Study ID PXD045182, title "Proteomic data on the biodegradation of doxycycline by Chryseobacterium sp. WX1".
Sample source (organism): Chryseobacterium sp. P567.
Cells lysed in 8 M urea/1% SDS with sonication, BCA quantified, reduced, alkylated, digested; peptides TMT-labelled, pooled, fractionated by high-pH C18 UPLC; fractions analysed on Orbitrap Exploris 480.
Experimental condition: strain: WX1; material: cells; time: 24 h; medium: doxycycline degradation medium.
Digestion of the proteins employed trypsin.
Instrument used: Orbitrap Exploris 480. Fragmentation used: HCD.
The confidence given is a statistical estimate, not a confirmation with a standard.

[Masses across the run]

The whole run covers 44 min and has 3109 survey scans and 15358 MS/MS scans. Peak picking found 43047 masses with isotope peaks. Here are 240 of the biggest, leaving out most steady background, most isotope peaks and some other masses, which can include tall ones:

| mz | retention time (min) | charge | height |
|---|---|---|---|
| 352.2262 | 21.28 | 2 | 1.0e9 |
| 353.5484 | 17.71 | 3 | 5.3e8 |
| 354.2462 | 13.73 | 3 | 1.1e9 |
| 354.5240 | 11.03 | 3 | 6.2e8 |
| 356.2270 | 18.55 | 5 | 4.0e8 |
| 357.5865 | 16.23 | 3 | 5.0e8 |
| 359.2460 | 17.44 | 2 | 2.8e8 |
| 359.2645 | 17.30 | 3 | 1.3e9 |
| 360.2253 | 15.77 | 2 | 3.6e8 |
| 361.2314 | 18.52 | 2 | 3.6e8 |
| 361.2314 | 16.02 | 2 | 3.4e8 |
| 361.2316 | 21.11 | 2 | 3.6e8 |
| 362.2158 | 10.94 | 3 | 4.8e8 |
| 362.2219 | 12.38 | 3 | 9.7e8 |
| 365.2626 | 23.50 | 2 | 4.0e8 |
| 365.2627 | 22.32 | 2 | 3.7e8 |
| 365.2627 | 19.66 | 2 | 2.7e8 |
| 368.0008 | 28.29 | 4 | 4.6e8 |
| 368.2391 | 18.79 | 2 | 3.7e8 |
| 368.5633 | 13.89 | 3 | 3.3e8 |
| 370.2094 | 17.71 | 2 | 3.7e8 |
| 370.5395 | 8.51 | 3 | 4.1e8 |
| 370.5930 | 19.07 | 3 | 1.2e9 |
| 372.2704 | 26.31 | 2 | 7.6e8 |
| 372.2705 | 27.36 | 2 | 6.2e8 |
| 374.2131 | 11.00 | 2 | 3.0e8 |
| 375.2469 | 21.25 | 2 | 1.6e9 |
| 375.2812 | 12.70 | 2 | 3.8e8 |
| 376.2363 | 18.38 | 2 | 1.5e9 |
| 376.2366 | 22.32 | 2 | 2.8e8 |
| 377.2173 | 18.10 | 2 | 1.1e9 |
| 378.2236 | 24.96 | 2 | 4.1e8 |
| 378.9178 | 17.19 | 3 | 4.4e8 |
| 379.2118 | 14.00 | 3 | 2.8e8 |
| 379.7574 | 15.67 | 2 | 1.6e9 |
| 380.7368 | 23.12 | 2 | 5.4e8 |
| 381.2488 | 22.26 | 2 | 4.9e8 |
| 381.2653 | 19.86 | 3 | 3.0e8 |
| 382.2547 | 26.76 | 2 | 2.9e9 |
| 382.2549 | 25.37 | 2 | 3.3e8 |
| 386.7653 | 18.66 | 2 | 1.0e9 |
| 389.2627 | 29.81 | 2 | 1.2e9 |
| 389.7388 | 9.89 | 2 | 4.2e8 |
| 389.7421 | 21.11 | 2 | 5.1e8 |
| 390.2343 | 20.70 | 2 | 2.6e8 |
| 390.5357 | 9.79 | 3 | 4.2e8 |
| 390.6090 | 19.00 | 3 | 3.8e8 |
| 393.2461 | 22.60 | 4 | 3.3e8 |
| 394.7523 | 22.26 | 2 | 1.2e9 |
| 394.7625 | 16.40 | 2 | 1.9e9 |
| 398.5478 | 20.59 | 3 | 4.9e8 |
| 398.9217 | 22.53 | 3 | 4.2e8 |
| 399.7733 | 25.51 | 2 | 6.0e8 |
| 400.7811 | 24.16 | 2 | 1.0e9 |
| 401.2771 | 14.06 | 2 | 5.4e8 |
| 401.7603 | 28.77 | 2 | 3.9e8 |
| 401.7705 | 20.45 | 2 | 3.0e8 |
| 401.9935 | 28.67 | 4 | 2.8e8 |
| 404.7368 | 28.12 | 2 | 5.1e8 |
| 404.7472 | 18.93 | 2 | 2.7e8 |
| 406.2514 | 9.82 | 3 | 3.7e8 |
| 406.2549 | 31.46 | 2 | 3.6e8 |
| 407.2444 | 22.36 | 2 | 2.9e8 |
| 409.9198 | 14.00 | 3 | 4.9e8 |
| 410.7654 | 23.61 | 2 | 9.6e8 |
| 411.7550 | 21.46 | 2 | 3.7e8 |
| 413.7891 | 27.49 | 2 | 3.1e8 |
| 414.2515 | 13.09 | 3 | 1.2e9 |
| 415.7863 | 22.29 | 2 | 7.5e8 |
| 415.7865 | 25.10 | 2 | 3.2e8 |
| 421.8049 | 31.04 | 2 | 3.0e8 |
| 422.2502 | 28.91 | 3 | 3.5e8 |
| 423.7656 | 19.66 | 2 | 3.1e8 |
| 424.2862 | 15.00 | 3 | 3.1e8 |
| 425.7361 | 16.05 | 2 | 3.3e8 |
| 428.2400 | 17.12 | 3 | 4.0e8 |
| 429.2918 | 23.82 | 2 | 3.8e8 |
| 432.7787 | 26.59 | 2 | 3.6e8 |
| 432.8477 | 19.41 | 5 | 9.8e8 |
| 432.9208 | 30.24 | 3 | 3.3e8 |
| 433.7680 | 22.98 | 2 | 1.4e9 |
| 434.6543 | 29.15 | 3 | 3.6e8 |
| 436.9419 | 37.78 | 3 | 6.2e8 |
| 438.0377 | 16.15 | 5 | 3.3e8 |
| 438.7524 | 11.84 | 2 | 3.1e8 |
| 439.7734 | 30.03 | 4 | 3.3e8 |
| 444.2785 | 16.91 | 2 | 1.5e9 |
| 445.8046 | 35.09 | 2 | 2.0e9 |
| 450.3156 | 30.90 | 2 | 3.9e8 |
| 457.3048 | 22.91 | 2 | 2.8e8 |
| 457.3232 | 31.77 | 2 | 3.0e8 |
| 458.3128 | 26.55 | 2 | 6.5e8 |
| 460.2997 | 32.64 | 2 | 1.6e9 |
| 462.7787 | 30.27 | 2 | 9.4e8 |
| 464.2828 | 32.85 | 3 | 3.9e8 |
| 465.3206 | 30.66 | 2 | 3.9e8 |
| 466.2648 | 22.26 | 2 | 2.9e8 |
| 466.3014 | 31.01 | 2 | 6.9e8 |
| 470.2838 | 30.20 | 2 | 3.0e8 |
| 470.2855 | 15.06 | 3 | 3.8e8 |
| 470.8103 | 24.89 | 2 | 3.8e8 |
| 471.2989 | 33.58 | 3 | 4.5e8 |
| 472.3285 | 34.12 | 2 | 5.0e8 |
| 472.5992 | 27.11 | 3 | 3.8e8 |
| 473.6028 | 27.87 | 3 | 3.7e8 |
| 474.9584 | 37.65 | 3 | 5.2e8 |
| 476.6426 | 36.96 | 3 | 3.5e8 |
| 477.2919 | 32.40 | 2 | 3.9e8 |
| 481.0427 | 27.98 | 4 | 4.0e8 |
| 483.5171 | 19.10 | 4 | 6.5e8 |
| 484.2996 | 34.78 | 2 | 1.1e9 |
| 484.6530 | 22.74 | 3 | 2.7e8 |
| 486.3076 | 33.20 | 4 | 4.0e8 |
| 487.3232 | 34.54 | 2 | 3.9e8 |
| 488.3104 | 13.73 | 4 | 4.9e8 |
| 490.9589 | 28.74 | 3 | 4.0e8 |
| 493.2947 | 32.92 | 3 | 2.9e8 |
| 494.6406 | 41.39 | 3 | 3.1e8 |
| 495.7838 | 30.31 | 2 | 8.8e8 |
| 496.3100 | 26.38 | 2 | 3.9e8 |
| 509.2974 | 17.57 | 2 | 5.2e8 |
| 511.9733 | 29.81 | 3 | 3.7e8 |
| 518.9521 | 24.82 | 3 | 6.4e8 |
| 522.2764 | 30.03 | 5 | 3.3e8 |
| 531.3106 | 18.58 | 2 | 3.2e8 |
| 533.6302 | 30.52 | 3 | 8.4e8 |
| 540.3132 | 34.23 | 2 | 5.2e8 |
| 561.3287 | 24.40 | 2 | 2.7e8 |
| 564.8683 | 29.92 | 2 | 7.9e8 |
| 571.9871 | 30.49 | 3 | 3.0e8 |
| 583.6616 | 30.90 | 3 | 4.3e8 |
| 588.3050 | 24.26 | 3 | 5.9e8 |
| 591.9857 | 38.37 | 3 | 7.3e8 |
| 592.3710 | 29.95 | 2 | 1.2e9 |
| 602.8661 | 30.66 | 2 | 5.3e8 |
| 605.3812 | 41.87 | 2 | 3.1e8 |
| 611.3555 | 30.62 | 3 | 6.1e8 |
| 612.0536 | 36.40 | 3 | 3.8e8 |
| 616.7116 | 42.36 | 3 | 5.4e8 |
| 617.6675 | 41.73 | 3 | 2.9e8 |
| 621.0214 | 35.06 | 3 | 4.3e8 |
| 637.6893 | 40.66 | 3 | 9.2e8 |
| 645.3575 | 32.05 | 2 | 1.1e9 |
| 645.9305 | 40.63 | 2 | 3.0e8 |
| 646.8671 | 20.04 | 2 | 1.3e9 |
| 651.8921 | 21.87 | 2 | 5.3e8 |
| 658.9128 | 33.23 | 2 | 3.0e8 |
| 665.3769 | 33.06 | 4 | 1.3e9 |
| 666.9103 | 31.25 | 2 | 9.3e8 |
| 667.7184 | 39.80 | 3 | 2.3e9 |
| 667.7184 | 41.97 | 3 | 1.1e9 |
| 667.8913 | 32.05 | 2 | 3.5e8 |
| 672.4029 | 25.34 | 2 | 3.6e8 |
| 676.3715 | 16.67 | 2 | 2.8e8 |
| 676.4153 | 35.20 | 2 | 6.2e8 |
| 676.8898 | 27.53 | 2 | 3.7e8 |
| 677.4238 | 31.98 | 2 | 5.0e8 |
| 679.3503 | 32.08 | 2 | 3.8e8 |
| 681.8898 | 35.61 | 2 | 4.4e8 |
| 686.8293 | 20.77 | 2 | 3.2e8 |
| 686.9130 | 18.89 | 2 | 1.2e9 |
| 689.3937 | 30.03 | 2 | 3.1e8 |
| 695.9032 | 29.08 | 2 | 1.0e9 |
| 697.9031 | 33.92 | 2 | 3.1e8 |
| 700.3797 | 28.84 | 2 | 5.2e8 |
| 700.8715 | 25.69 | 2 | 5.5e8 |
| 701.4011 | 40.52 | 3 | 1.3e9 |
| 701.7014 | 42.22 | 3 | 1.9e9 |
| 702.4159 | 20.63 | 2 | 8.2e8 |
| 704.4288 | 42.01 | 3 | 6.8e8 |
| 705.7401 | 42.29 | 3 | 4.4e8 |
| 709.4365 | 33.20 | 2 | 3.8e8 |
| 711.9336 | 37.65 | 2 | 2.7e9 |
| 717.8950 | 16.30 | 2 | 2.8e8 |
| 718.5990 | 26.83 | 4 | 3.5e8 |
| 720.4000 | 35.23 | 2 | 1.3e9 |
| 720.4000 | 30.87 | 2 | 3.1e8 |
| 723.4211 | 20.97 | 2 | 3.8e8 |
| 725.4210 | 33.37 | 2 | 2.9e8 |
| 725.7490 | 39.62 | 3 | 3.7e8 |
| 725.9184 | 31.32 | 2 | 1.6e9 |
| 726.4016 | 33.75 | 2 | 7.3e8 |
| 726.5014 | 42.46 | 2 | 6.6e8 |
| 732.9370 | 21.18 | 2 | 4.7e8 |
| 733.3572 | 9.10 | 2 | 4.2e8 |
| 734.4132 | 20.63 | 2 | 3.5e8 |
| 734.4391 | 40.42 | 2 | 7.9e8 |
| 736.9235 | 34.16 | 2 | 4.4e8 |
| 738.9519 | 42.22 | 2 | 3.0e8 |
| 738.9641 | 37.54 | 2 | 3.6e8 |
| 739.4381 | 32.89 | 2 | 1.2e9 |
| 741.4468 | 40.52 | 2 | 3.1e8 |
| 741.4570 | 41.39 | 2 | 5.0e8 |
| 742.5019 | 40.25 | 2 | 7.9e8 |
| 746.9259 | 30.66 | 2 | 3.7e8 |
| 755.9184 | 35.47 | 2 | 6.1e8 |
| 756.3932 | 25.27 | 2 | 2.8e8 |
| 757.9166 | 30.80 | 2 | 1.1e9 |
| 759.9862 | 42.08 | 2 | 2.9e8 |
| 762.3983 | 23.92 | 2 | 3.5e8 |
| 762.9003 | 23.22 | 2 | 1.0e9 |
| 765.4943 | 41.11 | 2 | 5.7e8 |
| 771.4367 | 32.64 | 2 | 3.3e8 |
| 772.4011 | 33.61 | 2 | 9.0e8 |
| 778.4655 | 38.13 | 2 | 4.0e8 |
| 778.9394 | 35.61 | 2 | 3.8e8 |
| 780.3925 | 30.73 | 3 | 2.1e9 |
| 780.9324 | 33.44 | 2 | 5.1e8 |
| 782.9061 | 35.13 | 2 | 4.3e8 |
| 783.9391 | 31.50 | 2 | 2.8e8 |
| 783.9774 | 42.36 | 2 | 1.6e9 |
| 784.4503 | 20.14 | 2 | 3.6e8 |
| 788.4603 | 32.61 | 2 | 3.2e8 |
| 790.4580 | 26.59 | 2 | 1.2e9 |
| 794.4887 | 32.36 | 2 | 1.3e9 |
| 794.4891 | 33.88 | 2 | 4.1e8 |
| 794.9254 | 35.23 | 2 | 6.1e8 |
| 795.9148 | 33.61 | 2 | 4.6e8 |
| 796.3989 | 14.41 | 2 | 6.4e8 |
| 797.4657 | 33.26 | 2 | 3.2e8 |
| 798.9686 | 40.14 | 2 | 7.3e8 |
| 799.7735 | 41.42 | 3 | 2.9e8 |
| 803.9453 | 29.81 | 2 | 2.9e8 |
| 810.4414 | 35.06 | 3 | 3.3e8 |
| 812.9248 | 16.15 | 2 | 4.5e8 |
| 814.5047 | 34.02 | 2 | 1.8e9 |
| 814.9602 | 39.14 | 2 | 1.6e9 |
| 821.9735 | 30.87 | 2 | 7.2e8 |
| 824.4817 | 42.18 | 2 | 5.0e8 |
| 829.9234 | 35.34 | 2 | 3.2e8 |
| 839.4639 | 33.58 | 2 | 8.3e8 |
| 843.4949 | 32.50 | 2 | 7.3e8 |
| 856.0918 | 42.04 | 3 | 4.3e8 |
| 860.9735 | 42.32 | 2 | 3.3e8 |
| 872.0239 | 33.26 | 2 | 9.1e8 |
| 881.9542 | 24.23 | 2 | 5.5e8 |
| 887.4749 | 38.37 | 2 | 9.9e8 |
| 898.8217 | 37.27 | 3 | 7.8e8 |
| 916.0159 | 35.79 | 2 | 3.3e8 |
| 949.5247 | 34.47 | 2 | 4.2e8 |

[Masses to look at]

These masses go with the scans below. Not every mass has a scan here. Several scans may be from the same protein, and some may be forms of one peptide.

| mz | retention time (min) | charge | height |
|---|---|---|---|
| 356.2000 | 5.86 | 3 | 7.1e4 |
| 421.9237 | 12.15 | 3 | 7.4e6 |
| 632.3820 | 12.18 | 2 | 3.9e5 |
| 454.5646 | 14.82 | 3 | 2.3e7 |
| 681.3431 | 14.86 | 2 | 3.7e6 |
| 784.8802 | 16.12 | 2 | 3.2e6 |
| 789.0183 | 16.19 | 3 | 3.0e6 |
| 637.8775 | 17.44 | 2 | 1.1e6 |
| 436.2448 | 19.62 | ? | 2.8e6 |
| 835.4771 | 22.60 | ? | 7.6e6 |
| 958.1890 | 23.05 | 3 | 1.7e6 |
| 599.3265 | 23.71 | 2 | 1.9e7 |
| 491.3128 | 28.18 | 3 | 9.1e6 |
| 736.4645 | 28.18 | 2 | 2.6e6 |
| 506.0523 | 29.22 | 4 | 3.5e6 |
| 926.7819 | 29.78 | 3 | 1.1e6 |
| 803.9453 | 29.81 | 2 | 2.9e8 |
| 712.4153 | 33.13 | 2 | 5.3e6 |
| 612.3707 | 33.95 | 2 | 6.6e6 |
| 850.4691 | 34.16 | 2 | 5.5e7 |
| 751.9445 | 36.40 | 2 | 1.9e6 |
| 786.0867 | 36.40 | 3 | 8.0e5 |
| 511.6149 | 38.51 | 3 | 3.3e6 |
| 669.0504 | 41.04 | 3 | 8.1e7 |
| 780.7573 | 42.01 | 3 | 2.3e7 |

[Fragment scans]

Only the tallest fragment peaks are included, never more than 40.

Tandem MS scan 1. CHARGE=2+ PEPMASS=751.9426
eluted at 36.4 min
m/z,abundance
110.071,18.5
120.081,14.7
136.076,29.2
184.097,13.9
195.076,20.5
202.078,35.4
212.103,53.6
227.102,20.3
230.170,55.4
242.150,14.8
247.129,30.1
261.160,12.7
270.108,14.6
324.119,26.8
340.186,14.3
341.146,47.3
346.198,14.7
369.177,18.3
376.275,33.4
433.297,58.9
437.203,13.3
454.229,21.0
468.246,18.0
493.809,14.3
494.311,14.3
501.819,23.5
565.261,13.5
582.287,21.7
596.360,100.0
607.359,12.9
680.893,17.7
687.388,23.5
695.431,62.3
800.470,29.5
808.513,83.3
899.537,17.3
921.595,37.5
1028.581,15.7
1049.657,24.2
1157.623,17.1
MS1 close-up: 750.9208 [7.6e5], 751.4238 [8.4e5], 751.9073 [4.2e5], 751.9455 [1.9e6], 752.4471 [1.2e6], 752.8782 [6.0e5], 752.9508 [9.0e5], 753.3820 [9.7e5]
Annotated peaks: 376.275 [y1], 433.297 [y2], 596.360 [y3], 695.431 [y4], 808.513 [y5], 921.595 [y6], 1049.657 [y7], 212.103 [b2], 341.146 [b3], 454.229 [b4], 582.287 [b5], 195.076 [b2-NH3], 324.119 [b3-NH3], 437.203 [b4-NH3], 565.261 [b5-NH3], 227.102 [int(PE)], 242.150 [int(LQ)], 340.186 [int(PEL)], 468.246 [int(PELQ)], 136.076 [imm. Y], 230.170 [intact tag]
Candidate sequences:
* NPELQILVYGK[+229.1629] (99%)

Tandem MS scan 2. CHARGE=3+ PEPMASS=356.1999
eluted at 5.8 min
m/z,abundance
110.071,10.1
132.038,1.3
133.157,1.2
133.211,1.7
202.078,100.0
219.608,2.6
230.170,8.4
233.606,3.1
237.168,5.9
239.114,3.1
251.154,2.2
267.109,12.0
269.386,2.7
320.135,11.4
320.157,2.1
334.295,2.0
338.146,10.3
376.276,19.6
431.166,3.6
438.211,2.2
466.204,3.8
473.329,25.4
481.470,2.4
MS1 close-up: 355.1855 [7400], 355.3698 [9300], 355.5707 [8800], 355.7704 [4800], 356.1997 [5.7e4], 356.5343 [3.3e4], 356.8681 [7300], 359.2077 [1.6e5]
Annotated peaks: 376.276 [y1], 473.329 [y2], 237.168 [y2^2+], 267.109 [b2], 338.146 [b3], 466.204 [b4], 233.606 [b4^2+], 320.135 [b3-H2O], 239.114 [a2], 438.211 [a4], 110.071 [imm. H], 230.170 [intact tag]
Candidate sequences:
* HEAQQPK[+229.1629] (99%)

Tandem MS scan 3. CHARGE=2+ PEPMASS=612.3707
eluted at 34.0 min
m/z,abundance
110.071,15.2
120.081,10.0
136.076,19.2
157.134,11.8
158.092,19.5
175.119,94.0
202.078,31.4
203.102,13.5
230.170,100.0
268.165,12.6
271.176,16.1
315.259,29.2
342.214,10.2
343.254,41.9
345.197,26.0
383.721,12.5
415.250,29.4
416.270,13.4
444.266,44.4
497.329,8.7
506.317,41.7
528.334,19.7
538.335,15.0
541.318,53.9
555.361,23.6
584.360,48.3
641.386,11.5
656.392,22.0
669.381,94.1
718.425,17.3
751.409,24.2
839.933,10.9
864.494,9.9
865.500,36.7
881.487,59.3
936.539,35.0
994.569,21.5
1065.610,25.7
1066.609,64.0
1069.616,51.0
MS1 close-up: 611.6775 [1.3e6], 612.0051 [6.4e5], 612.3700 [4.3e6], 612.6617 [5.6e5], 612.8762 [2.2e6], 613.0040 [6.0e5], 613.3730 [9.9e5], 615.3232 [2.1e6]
Annotated peaks: 175.119 [y1], 555.361 [y5], 718.425 [y6], 881.487 [y7], 343.254 [b1], 506.317 [b2], 669.381 [b3], 865.500 [b5], 936.539 [b6], 158.092 [y1-NH3], 271.176 [y2-NH3], 342.214 [y3-NH3], 538.335 [y5-NH3], 315.259 [a1], 641.386 [a3], 268.165 [int(PVA)], 136.076 [imm. Y], 230.170 [intact tag]
Candidate sequences:
* [+229.1629]-IYYPVALR (99%)

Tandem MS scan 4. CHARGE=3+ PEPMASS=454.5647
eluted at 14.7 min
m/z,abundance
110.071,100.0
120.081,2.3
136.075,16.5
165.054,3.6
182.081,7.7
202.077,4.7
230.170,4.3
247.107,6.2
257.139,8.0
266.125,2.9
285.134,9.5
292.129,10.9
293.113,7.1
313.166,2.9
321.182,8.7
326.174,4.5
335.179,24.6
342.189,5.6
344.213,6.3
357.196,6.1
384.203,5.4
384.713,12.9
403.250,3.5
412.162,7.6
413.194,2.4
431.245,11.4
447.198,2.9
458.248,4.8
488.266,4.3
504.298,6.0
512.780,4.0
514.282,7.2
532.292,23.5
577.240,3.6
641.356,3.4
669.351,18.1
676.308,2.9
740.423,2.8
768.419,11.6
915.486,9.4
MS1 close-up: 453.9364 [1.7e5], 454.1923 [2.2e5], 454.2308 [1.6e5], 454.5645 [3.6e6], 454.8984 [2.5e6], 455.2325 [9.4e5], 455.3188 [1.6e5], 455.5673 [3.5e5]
Annotated peaks: 182.081 [y1], 447.198 [y3], 344.213 [b1], 431.245 [b2], 532.292 [b3], 669.351 [b4], 335.179 [b4^2+], 768.419 [b5], 384.713 [b5^2+], 915.486 [b6], 458.248 [b6^2+], 292.129 [y2-H2O], 293.113 [y2-NH3], 577.240 [y4-NH3], 676.308 [y5-NH3], 514.282 [b3-H2O], 326.174 [b4-H2O^2+], 403.250 [a2], 504.298 [a3], 641.356 [a4], 740.423 [a5], 257.139 [int(FH-CO)], 266.125 [int(HQ)], 285.134 [int(FH)], 384.203 [int(HVF)], 413.194 [int(FHQ)], 110.071 [imm. H], 120.081 [imm. F], 136.075 [imm. Y], 230.170 [intact tag]
Candidate sequences:
* [+229.1629]-NSTHVFHQY (99%)

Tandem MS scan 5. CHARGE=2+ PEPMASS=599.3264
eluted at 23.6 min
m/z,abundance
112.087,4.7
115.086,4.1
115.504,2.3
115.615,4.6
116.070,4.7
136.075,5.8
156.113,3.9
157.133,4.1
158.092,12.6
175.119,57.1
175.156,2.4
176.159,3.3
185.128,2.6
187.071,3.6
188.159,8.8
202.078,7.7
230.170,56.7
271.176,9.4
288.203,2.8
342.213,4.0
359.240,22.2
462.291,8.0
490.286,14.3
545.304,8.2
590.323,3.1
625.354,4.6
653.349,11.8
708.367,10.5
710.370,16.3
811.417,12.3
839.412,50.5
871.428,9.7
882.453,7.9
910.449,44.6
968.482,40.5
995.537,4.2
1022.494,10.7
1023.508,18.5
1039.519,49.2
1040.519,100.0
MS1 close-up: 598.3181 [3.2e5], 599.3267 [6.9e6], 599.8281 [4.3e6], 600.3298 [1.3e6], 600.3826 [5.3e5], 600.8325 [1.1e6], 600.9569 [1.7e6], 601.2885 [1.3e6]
Annotated peaks: 175.119 [y1], 288.203 [y2], 359.240 [y3], 545.304 [y5], 708.367 [y6], 871.428 [y7], 490.286 [b2], 653.349 [b3], 710.370 [b4], 839.412 [b5], 910.449 [b6], 158.092 [y1-NH3], 271.176 [y2-NH3], 342.213 [y3-NH3], 462.291 [a2], 625.354 [a3], 811.417 [a5], 882.453 [a6], 590.323 [parent-H2O^2+], 157.133 [int(AL-CO)], 185.128 [int(AL)], 187.071 [int(GE)], 112.087 [imm. R-NH3], 136.075 [imm. Y], 230.170 [intact tag]
Candidate sequences:
* [+229.1629]-PYYGEALR (99%)

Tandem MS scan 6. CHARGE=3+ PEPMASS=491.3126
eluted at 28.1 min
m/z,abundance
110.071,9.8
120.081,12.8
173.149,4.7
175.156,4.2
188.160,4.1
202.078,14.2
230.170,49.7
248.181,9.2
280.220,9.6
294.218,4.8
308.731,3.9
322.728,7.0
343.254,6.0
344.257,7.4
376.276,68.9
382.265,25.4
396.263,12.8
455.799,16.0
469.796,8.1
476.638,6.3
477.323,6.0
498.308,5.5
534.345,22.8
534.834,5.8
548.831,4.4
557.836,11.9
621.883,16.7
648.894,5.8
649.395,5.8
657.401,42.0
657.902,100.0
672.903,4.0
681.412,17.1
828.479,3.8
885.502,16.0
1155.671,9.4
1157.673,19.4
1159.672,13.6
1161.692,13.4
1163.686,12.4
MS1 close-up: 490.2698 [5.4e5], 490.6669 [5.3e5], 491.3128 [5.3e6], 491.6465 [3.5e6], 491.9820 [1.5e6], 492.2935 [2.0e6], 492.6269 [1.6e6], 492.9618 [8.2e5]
Annotated peaks: 376.276 [y1], 477.323 [y2], 534.345 [y3], 681.412 [y4], 828.479 [y5], 885.502 [y6], 294.218 [b1^2+], 322.728 [b2^2+], 396.263 [b3^2+], 469.796 [b4^2+], 498.308 [b5^2+], 548.831 [b6^2+], 120.081 [imm. F], 230.170 [intact tag]
Candidate sequences:
* [+229.1629]-K[+229.1629]GFFGTK[+229.1629] (99%)

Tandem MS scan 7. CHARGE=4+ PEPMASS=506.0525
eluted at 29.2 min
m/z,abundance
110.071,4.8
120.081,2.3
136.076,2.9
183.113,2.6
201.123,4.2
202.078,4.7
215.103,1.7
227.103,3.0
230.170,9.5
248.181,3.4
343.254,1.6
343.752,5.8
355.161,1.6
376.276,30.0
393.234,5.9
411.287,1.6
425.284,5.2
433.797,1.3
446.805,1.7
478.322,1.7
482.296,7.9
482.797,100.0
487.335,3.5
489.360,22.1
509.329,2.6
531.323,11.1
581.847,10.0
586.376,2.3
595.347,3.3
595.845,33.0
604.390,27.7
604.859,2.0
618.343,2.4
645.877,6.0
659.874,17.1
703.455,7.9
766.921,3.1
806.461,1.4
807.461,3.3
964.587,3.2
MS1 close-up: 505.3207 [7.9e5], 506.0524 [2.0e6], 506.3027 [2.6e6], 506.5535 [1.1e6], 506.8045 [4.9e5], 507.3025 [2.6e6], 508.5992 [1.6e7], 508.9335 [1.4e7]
Annotated peaks: 376.276 [y1], 489.360 [y2], 604.390 [y3], 703.455 [y4], 343.752 [b2^2+], 425.284 [b3^2+], 964.587 [b4], 482.797 [b4^2+], 531.323 [b5^2+], 595.845 [b6^2+], 659.874 [b7^2+], 766.921 [b9^2+], 586.376 [y3-H2O], 215.103 [int(VD)], 227.103 [int(PE)], 355.161 [int(PEQ)], 136.076 [imm. Y], 230.170 [intact tag]
Candidate sequences:
* [+229.1629]-VK[+229.1629]YDPEQVDLK[+229.1629] (99%)

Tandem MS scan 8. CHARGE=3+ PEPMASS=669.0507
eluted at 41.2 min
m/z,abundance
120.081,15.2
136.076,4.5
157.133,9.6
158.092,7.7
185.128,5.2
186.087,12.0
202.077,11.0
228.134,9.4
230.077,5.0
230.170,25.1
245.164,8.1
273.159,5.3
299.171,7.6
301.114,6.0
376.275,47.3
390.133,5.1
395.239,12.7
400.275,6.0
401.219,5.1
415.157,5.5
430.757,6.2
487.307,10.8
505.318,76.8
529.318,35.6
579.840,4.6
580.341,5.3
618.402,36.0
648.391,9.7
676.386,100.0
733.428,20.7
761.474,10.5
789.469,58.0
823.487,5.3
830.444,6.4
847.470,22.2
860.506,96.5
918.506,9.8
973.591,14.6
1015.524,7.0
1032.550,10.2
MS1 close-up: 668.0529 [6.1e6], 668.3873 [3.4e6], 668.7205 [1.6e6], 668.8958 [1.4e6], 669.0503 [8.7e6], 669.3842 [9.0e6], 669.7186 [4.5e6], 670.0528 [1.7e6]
Annotated peaks: 376.275 [y1], 505.318 [y2], 618.402 [y3], 733.428 [y4], 847.470 [y5], 918.506 [y6], 1032.550 [y7], 400.275 [b2], 529.318 [b3], 676.386 [b4], 789.469 [b5], 860.506 [b6], 973.591 [b7], 487.307 [y2-H2O], 830.444 [y5-NH3], 1015.524 [y7-NH3], 648.391 [a4], 761.474 [a5], 157.133 [int(IA-CO)], 158.092 [int(NA-CO)], 185.128 [int(IA)], 186.087 [int(NA)], 228.134 [int(IN)], 230.077 [int(ND)], 299.171 [int(AIN)], 301.114 [int(AND)], 415.157 [int(NAND)], 120.081 [imm. F], 230.170 [intact tag]
Candidate sequences:
* [+229.1629]-GIEFIAINANDIEK[+229.1629] (99%)

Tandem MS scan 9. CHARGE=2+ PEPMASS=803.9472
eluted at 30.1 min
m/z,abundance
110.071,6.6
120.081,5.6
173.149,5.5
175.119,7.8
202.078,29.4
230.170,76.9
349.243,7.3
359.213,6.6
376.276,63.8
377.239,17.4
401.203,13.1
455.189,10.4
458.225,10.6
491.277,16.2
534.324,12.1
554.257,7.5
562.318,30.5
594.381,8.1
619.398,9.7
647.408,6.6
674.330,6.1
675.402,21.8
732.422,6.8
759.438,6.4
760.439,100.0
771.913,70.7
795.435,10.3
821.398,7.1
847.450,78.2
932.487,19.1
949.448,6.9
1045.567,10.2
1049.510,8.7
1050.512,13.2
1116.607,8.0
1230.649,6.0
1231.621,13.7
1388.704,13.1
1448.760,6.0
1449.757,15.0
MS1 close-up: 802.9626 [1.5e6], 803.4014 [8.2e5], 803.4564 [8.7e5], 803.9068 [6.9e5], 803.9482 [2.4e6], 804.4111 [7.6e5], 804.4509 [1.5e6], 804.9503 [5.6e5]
Annotated peaks: 376.276 [y1], 760.439 [y5], 932.487 [y7], 1230.649 [y10], 377.239 [b1], 491.277 [b2], 562.318 [b3], 675.402 [b4], 732.422 [b5], 847.450 [b6], 1231.621 [b10], 349.243 [a1], 534.324 [a3], 647.408 [a4], 795.435 [parent-NH3^2+], 120.081 [imm. F], 230.170 [intact tag]
Candidate sequences:
* [+229.1629]-FNAIGDPTADK[+229.1629] (99%)

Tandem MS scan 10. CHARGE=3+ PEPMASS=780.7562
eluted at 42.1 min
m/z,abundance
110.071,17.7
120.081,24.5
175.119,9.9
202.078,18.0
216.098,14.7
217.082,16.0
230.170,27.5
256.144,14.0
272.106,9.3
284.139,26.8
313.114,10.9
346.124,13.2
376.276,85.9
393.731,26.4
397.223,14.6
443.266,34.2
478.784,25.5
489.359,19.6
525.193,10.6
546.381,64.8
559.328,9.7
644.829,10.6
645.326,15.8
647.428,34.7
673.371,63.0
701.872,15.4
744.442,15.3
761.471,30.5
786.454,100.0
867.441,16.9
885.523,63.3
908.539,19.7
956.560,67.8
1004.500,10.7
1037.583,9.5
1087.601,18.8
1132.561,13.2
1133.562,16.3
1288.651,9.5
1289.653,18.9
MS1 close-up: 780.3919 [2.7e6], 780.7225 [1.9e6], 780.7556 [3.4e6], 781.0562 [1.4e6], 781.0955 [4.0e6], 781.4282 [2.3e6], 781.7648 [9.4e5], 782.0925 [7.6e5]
Annotated peaks: 376.276 [y1], 489.359 [y2], 546.381 [y3], 647.428 [y4], 761.471 [y5], 908.539 [y6], 1037.583 [y7], 559.328 [b3], 673.371 [b4], 786.454 [b5], 885.523 [b6], 956.560 [b7], 1087.601 [b8], 744.442 [y5-NH3], 216.098 [int(NT)], 217.082 [int(SE)], 346.124 [int(SEE)], 120.081 [imm. F], 230.170 [intact tag]
Candidate sequences:
* [+229.1629]-VTENLVAMSEEFNTGIK[+229.1629] (99%)

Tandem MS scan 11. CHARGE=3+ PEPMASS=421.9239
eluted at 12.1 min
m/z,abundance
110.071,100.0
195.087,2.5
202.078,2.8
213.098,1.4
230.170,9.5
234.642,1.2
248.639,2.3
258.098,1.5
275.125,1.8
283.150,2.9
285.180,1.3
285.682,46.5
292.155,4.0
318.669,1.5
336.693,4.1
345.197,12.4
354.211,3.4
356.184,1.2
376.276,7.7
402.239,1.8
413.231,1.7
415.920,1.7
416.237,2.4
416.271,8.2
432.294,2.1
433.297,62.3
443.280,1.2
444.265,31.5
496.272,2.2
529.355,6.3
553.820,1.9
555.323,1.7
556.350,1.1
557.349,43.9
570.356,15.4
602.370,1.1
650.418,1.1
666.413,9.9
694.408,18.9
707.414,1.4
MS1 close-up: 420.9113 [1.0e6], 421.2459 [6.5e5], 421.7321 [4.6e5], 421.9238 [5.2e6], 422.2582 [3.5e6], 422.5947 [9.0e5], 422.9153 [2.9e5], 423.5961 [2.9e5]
Annotated peaks: 376.276 [y1], 433.297 [y2], 570.356 [y3], 285.682 [y3^2+], 707.414 [y4], 354.211 [y4^2+], 345.197 [b1], 444.265 [b2], 557.349 [b3], 694.408 [b4], 416.237 [b5^2+], 402.239 [y5-NH3^2+], 416.271 [a2], 529.355 [a3], 666.413 [a4], 415.920 [parent-H2O^3+], 195.087 [int(HG)], 275.125 [int(HH)], 110.071 [imm. H], 230.170 [intact tag]
Candidate sequences:
* [+229.1629]-DVIHHGK[+229.1629] (99%)

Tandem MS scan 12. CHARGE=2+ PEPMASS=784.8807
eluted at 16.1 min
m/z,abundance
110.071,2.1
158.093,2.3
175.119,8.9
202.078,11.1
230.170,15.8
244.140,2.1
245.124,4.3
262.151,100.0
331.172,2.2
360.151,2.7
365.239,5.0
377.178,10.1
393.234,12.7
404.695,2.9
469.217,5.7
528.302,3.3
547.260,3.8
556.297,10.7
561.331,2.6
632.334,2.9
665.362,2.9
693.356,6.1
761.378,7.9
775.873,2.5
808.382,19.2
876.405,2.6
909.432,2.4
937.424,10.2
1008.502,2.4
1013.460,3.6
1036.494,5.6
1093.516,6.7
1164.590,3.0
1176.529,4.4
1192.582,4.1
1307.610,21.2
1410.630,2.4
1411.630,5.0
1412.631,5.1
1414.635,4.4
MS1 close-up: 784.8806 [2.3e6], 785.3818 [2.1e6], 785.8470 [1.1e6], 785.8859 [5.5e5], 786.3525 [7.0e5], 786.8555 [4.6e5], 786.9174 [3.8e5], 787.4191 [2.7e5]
Annotated peaks: 175.119 [y1], 262.151 [y2], 377.178 [y3], 632.334 [y6], 761.378 [y7], 876.405 [y8], 1013.460 [y9], 1176.529 [y10], 393.234 [b1], 556.297 [b2], 693.356 [b3], 808.382 [b4], 937.424 [b5], 469.217 [b5^2+], 1036.494 [b6], 1093.516 [b7], 547.260 [b7^2+], 1192.582 [b8], 1307.610 [b9], 158.093 [y1-NH3], 244.140 [y2-H2O], 245.124 [y2-NH3], 360.151 [y3-NH3], 365.239 [a1], 528.302 [a2], 665.362 [a3], 909.432 [a5], 1008.502 [a6], 1164.590 [a8], 775.873 [parent-H2O^2+], 110.071 [imm. H], 230.170 [intact tag]
Candidate sequences:
* [+229.1629]-YYHDEVGVN[+0.9840]SR (99%)

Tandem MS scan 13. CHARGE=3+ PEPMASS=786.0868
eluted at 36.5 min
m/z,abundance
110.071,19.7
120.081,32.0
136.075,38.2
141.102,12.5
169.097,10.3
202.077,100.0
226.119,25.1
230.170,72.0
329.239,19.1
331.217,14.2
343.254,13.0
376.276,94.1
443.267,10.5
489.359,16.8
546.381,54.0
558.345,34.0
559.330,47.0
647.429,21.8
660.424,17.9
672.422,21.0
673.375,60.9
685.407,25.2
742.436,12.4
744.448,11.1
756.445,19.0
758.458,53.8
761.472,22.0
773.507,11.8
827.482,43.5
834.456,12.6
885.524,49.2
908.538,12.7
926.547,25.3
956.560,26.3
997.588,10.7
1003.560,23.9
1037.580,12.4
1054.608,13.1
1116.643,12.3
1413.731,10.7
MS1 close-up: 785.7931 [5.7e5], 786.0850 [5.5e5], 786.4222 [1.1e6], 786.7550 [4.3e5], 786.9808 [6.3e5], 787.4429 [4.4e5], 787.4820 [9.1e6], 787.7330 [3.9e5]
Relative to scan 10, the neutral mass is about 15.99 Da heavier. Recurring here: that scan's b7, y1, y2, y3, y4, y5, y6 and y7.
Annotated peaks: 376.276 [y1], 489.359 [y2], 546.381 [y3], 647.429 [y4], 761.472 [y5], 908.538 [y6], 1037.580 [y7], 329.239 [b1], 559.330 [b3], 673.375 [b4], 885.524 [b6], 956.560 [b7], 744.448 [y5-NH3], 120.081 [imm. F], 230.170 [intact tag]
Candidate sequences:
* [+229.1629]-VTENLVAM[+15.9949]SEEFNTGIK[+229.1629] (99%)

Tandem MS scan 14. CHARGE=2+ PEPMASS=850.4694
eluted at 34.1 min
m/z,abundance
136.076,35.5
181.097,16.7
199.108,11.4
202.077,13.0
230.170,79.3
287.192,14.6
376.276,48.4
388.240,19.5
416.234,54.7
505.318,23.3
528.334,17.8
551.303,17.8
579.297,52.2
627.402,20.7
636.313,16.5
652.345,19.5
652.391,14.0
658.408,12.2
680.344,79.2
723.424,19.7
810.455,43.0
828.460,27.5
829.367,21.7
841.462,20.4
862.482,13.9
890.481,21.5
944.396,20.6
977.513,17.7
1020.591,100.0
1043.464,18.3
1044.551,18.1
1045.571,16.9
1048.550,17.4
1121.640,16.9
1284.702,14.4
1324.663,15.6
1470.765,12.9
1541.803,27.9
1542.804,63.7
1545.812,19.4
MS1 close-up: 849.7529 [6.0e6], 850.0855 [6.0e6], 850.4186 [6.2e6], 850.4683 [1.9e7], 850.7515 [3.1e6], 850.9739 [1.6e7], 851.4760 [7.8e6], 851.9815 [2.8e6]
Annotated peaks: 376.276 [y1], 505.318 [y2], 652.391 [y3], 723.424 [y4], 810.455 [y5], 1020.591 [y7], 1121.640 [y8], 1284.702 [y9], 287.192 [b1], 416.234 [b2], 579.297 [b3], 680.344 [b4], 890.481 [b6], 977.513 [b7], 1048.550 [b8], 1324.663 [b10], 388.240 [a2], 551.303 [a3], 652.345 [a4], 862.482 [a6], 841.462 [parent-H2O^2+], 181.097 [int(TP-H2O)], 199.108 [int(TP)], 136.076 [imm. Y], 230.170 [intact tag]
Candidate sequences:
* [+229.1629]-GEYTPLSAFEK[+229.1629] (90%)
* [+229.1629]-GEYTPISAFEK[+229.1629] (10%)

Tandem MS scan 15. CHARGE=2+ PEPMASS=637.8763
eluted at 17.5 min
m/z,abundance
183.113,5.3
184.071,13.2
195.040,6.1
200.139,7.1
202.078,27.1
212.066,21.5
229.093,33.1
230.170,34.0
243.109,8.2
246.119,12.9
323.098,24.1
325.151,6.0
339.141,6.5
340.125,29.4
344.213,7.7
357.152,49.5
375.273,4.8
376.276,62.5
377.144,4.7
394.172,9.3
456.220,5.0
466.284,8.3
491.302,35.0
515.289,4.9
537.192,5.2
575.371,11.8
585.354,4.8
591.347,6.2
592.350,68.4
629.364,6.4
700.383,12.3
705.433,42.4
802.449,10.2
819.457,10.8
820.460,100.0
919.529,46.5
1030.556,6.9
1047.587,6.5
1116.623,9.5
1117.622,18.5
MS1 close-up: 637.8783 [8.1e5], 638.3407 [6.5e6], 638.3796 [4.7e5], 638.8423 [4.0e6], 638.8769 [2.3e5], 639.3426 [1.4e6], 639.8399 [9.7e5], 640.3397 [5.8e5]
Annotated peaks: 376.276 [y1], 575.371 [y4], 344.213 [b1], 585.354 [b3], 700.383 [b4], 629.364 [parent-NH3^2+], 230.170 [intact tag]
Candidate sequences:
* [+229.1629]-NLQDAGAK[+229.1629] (90%)

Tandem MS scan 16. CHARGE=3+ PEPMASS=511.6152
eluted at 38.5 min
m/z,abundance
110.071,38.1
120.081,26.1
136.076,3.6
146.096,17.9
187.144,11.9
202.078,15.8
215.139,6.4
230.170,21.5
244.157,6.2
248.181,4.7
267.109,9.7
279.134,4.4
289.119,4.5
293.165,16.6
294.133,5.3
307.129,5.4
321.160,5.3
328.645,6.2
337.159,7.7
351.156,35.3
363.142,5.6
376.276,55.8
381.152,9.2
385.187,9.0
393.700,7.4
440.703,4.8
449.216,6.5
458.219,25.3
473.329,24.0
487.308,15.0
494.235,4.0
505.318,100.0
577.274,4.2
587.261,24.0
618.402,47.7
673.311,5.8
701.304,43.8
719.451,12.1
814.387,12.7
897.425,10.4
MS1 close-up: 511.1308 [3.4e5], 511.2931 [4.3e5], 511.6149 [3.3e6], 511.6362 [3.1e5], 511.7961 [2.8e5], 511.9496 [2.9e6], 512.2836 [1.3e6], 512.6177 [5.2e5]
Annotated peaks: 376.276 [y1], 505.318 [y2], 618.402 [y3], 673.311 [b6], 487.308 [y2-H2O], 244.157 [y2-H2O^2+], 897.425 [b8-H2O], 230.170 [intact tag]
Candidate sequences:
* TNELQSLELEK[+229.1629] (15%)
* TNELQSLEELK[+229.1629] (10%)
* TNEIQSLEELK[+229.1629] (10%)
* other (65%)

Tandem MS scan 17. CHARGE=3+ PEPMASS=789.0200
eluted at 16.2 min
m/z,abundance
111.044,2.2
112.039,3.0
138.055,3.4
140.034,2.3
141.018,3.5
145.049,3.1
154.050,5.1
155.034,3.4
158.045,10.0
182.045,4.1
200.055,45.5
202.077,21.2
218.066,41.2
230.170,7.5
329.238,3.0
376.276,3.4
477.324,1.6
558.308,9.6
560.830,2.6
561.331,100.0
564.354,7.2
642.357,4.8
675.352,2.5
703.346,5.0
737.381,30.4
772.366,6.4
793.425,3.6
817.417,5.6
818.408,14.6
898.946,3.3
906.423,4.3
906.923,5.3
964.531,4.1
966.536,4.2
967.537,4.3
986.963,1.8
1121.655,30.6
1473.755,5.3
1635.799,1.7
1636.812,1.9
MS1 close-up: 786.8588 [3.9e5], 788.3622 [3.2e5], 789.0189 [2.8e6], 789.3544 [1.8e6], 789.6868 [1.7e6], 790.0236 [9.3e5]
Annotated peaks: no ion series assigned
Candidate sequences: not identified

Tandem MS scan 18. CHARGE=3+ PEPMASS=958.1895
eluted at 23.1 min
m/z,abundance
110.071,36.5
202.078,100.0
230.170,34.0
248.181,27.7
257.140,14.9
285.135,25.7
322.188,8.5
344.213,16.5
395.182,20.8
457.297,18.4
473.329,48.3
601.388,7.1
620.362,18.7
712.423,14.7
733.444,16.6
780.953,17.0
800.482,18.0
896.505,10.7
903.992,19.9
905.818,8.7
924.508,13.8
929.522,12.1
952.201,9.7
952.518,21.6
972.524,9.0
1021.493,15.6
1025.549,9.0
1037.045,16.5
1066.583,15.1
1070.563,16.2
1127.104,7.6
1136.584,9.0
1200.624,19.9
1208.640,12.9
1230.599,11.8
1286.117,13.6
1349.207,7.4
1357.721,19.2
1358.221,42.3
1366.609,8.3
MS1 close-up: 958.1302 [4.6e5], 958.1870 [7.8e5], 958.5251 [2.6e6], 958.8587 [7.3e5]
Annotated peaks: 473.329 [y2], 601.388 [y3], 800.482 [y5], 929.522 [y6], 1066.583 [y7], 712.423 [y8^2+], 780.953 [y9^2+], 924.508 [y12^2+], 1070.563 [y14^2+], 1127.104 [y15^2+], 1208.640 [y16^2+], 344.213 [b1], 457.297 [b2], 620.362 [b3], 733.444 [b4], 896.505 [b5], 1025.549 [b6], 903.992 [b11^2+], 972.524 [b12^2+], 1037.045 [b13^2+], 1136.584 [b15^2+], 1200.624 [b16^2+], 952.518 [parent-NH3^3+], 110.071 [imm. H], 230.170 [intact tag]
Candidate sequences:
* [+229.1629]-NLYLYEGTEHK[+229.1629]HEAQQPK[+229.1629] (99%)

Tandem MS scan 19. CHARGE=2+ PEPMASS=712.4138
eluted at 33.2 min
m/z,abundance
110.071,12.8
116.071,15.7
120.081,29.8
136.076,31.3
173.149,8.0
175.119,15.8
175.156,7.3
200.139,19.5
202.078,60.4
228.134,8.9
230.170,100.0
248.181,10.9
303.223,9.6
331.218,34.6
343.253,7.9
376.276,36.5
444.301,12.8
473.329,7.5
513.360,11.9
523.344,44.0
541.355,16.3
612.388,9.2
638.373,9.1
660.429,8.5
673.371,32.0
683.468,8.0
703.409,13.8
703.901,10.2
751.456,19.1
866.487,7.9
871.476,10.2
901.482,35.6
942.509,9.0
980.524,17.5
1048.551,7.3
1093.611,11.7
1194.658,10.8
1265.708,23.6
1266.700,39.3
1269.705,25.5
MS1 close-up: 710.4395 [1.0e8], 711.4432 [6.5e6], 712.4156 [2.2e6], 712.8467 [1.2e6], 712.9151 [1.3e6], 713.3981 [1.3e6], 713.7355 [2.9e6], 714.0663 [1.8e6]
Annotated peaks: 376.276 [y1], 523.344 [y2], 751.456 [y4], 866.487 [y5], 980.524 [y6], 1093.611 [y7], 331.218 [b1], 444.301 [b2], 673.371 [b4], 901.482 [b6], 1048.551 [b7], 303.223 [a1], 703.409 [parent-H2O^2+], 703.901 [parent-NH3^2+], 120.081 [imm. F], 230.170 [intact tag]
Candidate sequences:
* [+229.1629]-TINN[+0.9840]VEFK[+229.1629] (45%)
* [+229.1629]-TINVN[+0.9840]EFK[+229.1629] (20%)
* other (35%)

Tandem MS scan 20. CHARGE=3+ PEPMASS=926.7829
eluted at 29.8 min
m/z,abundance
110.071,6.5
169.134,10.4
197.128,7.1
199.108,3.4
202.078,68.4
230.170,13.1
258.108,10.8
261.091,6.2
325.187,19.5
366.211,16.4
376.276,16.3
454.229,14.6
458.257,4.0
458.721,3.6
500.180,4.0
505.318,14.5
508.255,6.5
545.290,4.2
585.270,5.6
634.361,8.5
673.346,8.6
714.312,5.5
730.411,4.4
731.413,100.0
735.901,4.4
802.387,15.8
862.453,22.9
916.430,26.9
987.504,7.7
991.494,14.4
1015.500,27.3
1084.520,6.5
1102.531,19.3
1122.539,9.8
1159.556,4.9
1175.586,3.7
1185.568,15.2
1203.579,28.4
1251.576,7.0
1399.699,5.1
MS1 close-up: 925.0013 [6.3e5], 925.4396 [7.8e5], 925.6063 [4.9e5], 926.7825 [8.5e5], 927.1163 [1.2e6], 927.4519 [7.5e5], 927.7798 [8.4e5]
Annotated peaks: 376.276 [y1], 505.318 [y2], 634.361 [y3], 731.413 [y4], 366.211 [y4^2+], 862.453 [y5], 991.494 [y6], 1122.539 [y7], 1251.576 [y8], 458.257 [b2], 545.290 [b3], 673.346 [b4], 802.387 [b5], 916.430 [b6], 1015.500 [b7], 1102.531 [b8], 1203.579 [b9], 1399.699 [b11], 1084.520 [b8-H2O], 1185.568 [b9-H2O], 987.504 [a7], 1175.586 [a9], 169.134 [int(PV-CO)], 197.128 [int(PV)], 199.108 [int(TP)], 258.108 [int(QE)], 261.091 [int(EM)], 325.187 [int(PVQ)], 454.229 [int(PVQE)], 585.270 [int(PVQEM)], 714.312 [int(PVQEME)], 230.170 [intact tag]
Candidate sequences:
* [+229.1629]-NNSQENVSTPVQEMEMPEEK[+229.1629] (99%)

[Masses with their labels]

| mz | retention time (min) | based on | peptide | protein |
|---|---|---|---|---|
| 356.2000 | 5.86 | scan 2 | HEAQQPK[+229.1629] | rplM |
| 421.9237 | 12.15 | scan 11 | [+229.1629]-DVIHHGK[+229.1629] | Alpha-amlyase (A0A411DLZ1) |
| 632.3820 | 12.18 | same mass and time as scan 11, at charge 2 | [+229.1629]-DVIHHGK[+229.1629] | Alpha-amlyase (A0A411DLZ1) |
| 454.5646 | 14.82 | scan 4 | [+229.1629]-NSTHVFHQY | DegT/DnrJ/EryC1/StrS family aminotransferase (A0AAD0YS62) |
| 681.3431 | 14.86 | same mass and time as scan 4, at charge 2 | [+229.1629]-NSTHVFHQY | DegT/DnrJ/EryC1/StrS family aminotransferase (A0AAD0YS62) |
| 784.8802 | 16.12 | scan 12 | [+229.1629]-YYHDEVGVN[+0.9840]SR | DegT/DnrJ/EryC1/StrS family aminotransferase (A0AAD0YS62) |
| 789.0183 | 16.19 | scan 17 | unknown | - |
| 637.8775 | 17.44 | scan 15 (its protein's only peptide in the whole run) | [+229.1629]-NLQDAGAK[+229.1629] | T9SS type A sorting domain-containing protein (A0A411DLL9) (rests on one peptide) |
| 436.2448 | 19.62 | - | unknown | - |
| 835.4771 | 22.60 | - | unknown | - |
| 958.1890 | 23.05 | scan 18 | [+229.1629]-NLYLYEGTEHK[+229.1629]HEAQQPK[+229.1629] | rplM |
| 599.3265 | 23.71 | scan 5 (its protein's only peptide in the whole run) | [+229.1629]-PYYGEALR | 3-hydroxybutyryl-CoA dehydrogenase (A0A411DSK1) (rests on one peptide) |
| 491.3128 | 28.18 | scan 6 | [+229.1629]-K[+229.1629]GFFGTK[+229.1629] | TerD family protein (A0A411DPV6) |
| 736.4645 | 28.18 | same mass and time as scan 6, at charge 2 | [+229.1629]-K[+229.1629]GFFGTK[+229.1629] | TerD family protein (A0A411DPV6) |
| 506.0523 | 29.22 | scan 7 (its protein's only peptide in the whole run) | [+229.1629]-VK[+229.1629]YDPEQVDLK[+229.1629] | msrB (rests on one peptide) |
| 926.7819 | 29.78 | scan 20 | [+229.1629]-NNSQENVSTPVQEMEMPEEK[+229.1629] | Uncharacterized protein (A0A411DKH6) |
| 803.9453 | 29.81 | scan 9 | [+229.1629]-FNAIGDPTADK[+229.1629] | TerD family protein (A0A411DPV6) |
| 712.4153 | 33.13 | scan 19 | [+229.1629]-TINN[+0.9840]VEFK[+229.1629] (only a guess) | - |
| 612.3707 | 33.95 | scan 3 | [+229.1629]-IYYPVALR | DegT/DnrJ/EryC1/StrS family aminotransferase (A0AAD0YS62) |
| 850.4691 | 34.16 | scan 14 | [+229.1629]-GEYTPLSAFEK[+229.1629] | Uncharacterized protein (A0A411DKH6) |
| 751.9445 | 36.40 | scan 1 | NPELQILVYGK[+229.1629] | Alpha-amlyase (A0A411DLZ1) |
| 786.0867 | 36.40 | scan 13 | [+229.1629]-VTENLVAM[+15.9949]SEEFNTGIK[+229.1629] | DUF47 domain-containing protein (A0A1Z3VXT4) |
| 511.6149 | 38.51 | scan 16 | TNELQSLELEK[+229.1629] (only a guess) | - |
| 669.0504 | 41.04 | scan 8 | [+229.1629]-GIEFIAINANDIEK[+229.1629] | Thioredoxin family protein (A0A411DK74) |
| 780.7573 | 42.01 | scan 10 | [+229.1629]-VTENLVAMSEEFNTGIK[+229.1629] | DUF47 domain-containing protein (A0A1Z3VXT4) |

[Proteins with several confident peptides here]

- Scans 1 and 11: 2 peptides of Alpha-amlyase (EU348_09385, A0A411DLZ1, Chryseobacterium indologenes). These scans cover residues 36-46 and 534-540 of its 619 residues.
- Scans 2 and 18: 2 peptides of Large ribosomal subunit protein uL13 (rplM, A0A1N7QVY3, Chryseobacterium gambrini). These scans cover residues 126-143 of its 151 residues.
- Scans 3, 4 and 12: 3 peptides of DegT/DnrJ/EryC1/StrS family aminotransferase (EG352_00270, A0AAD0YS62, Chryseobacterium indologenes). These scans cover residues 226-236, 284-292 and 317-324 of its 374 residues.
- Scans 6 and 9: 2 peptides of TerD family protein (EU348_14705, A0A411DPV6, Chryseobacterium indologenes). These scans cover residues 36-42 and 178-188 of its 202 residues.
- Scans 14 and 20: 2 peptides of Uncharacterized protein (EU348_06395, A0A411DKH6, Chryseobacterium indologenes). These scans cover residues 11-30 and 80-90 of its 477 residues.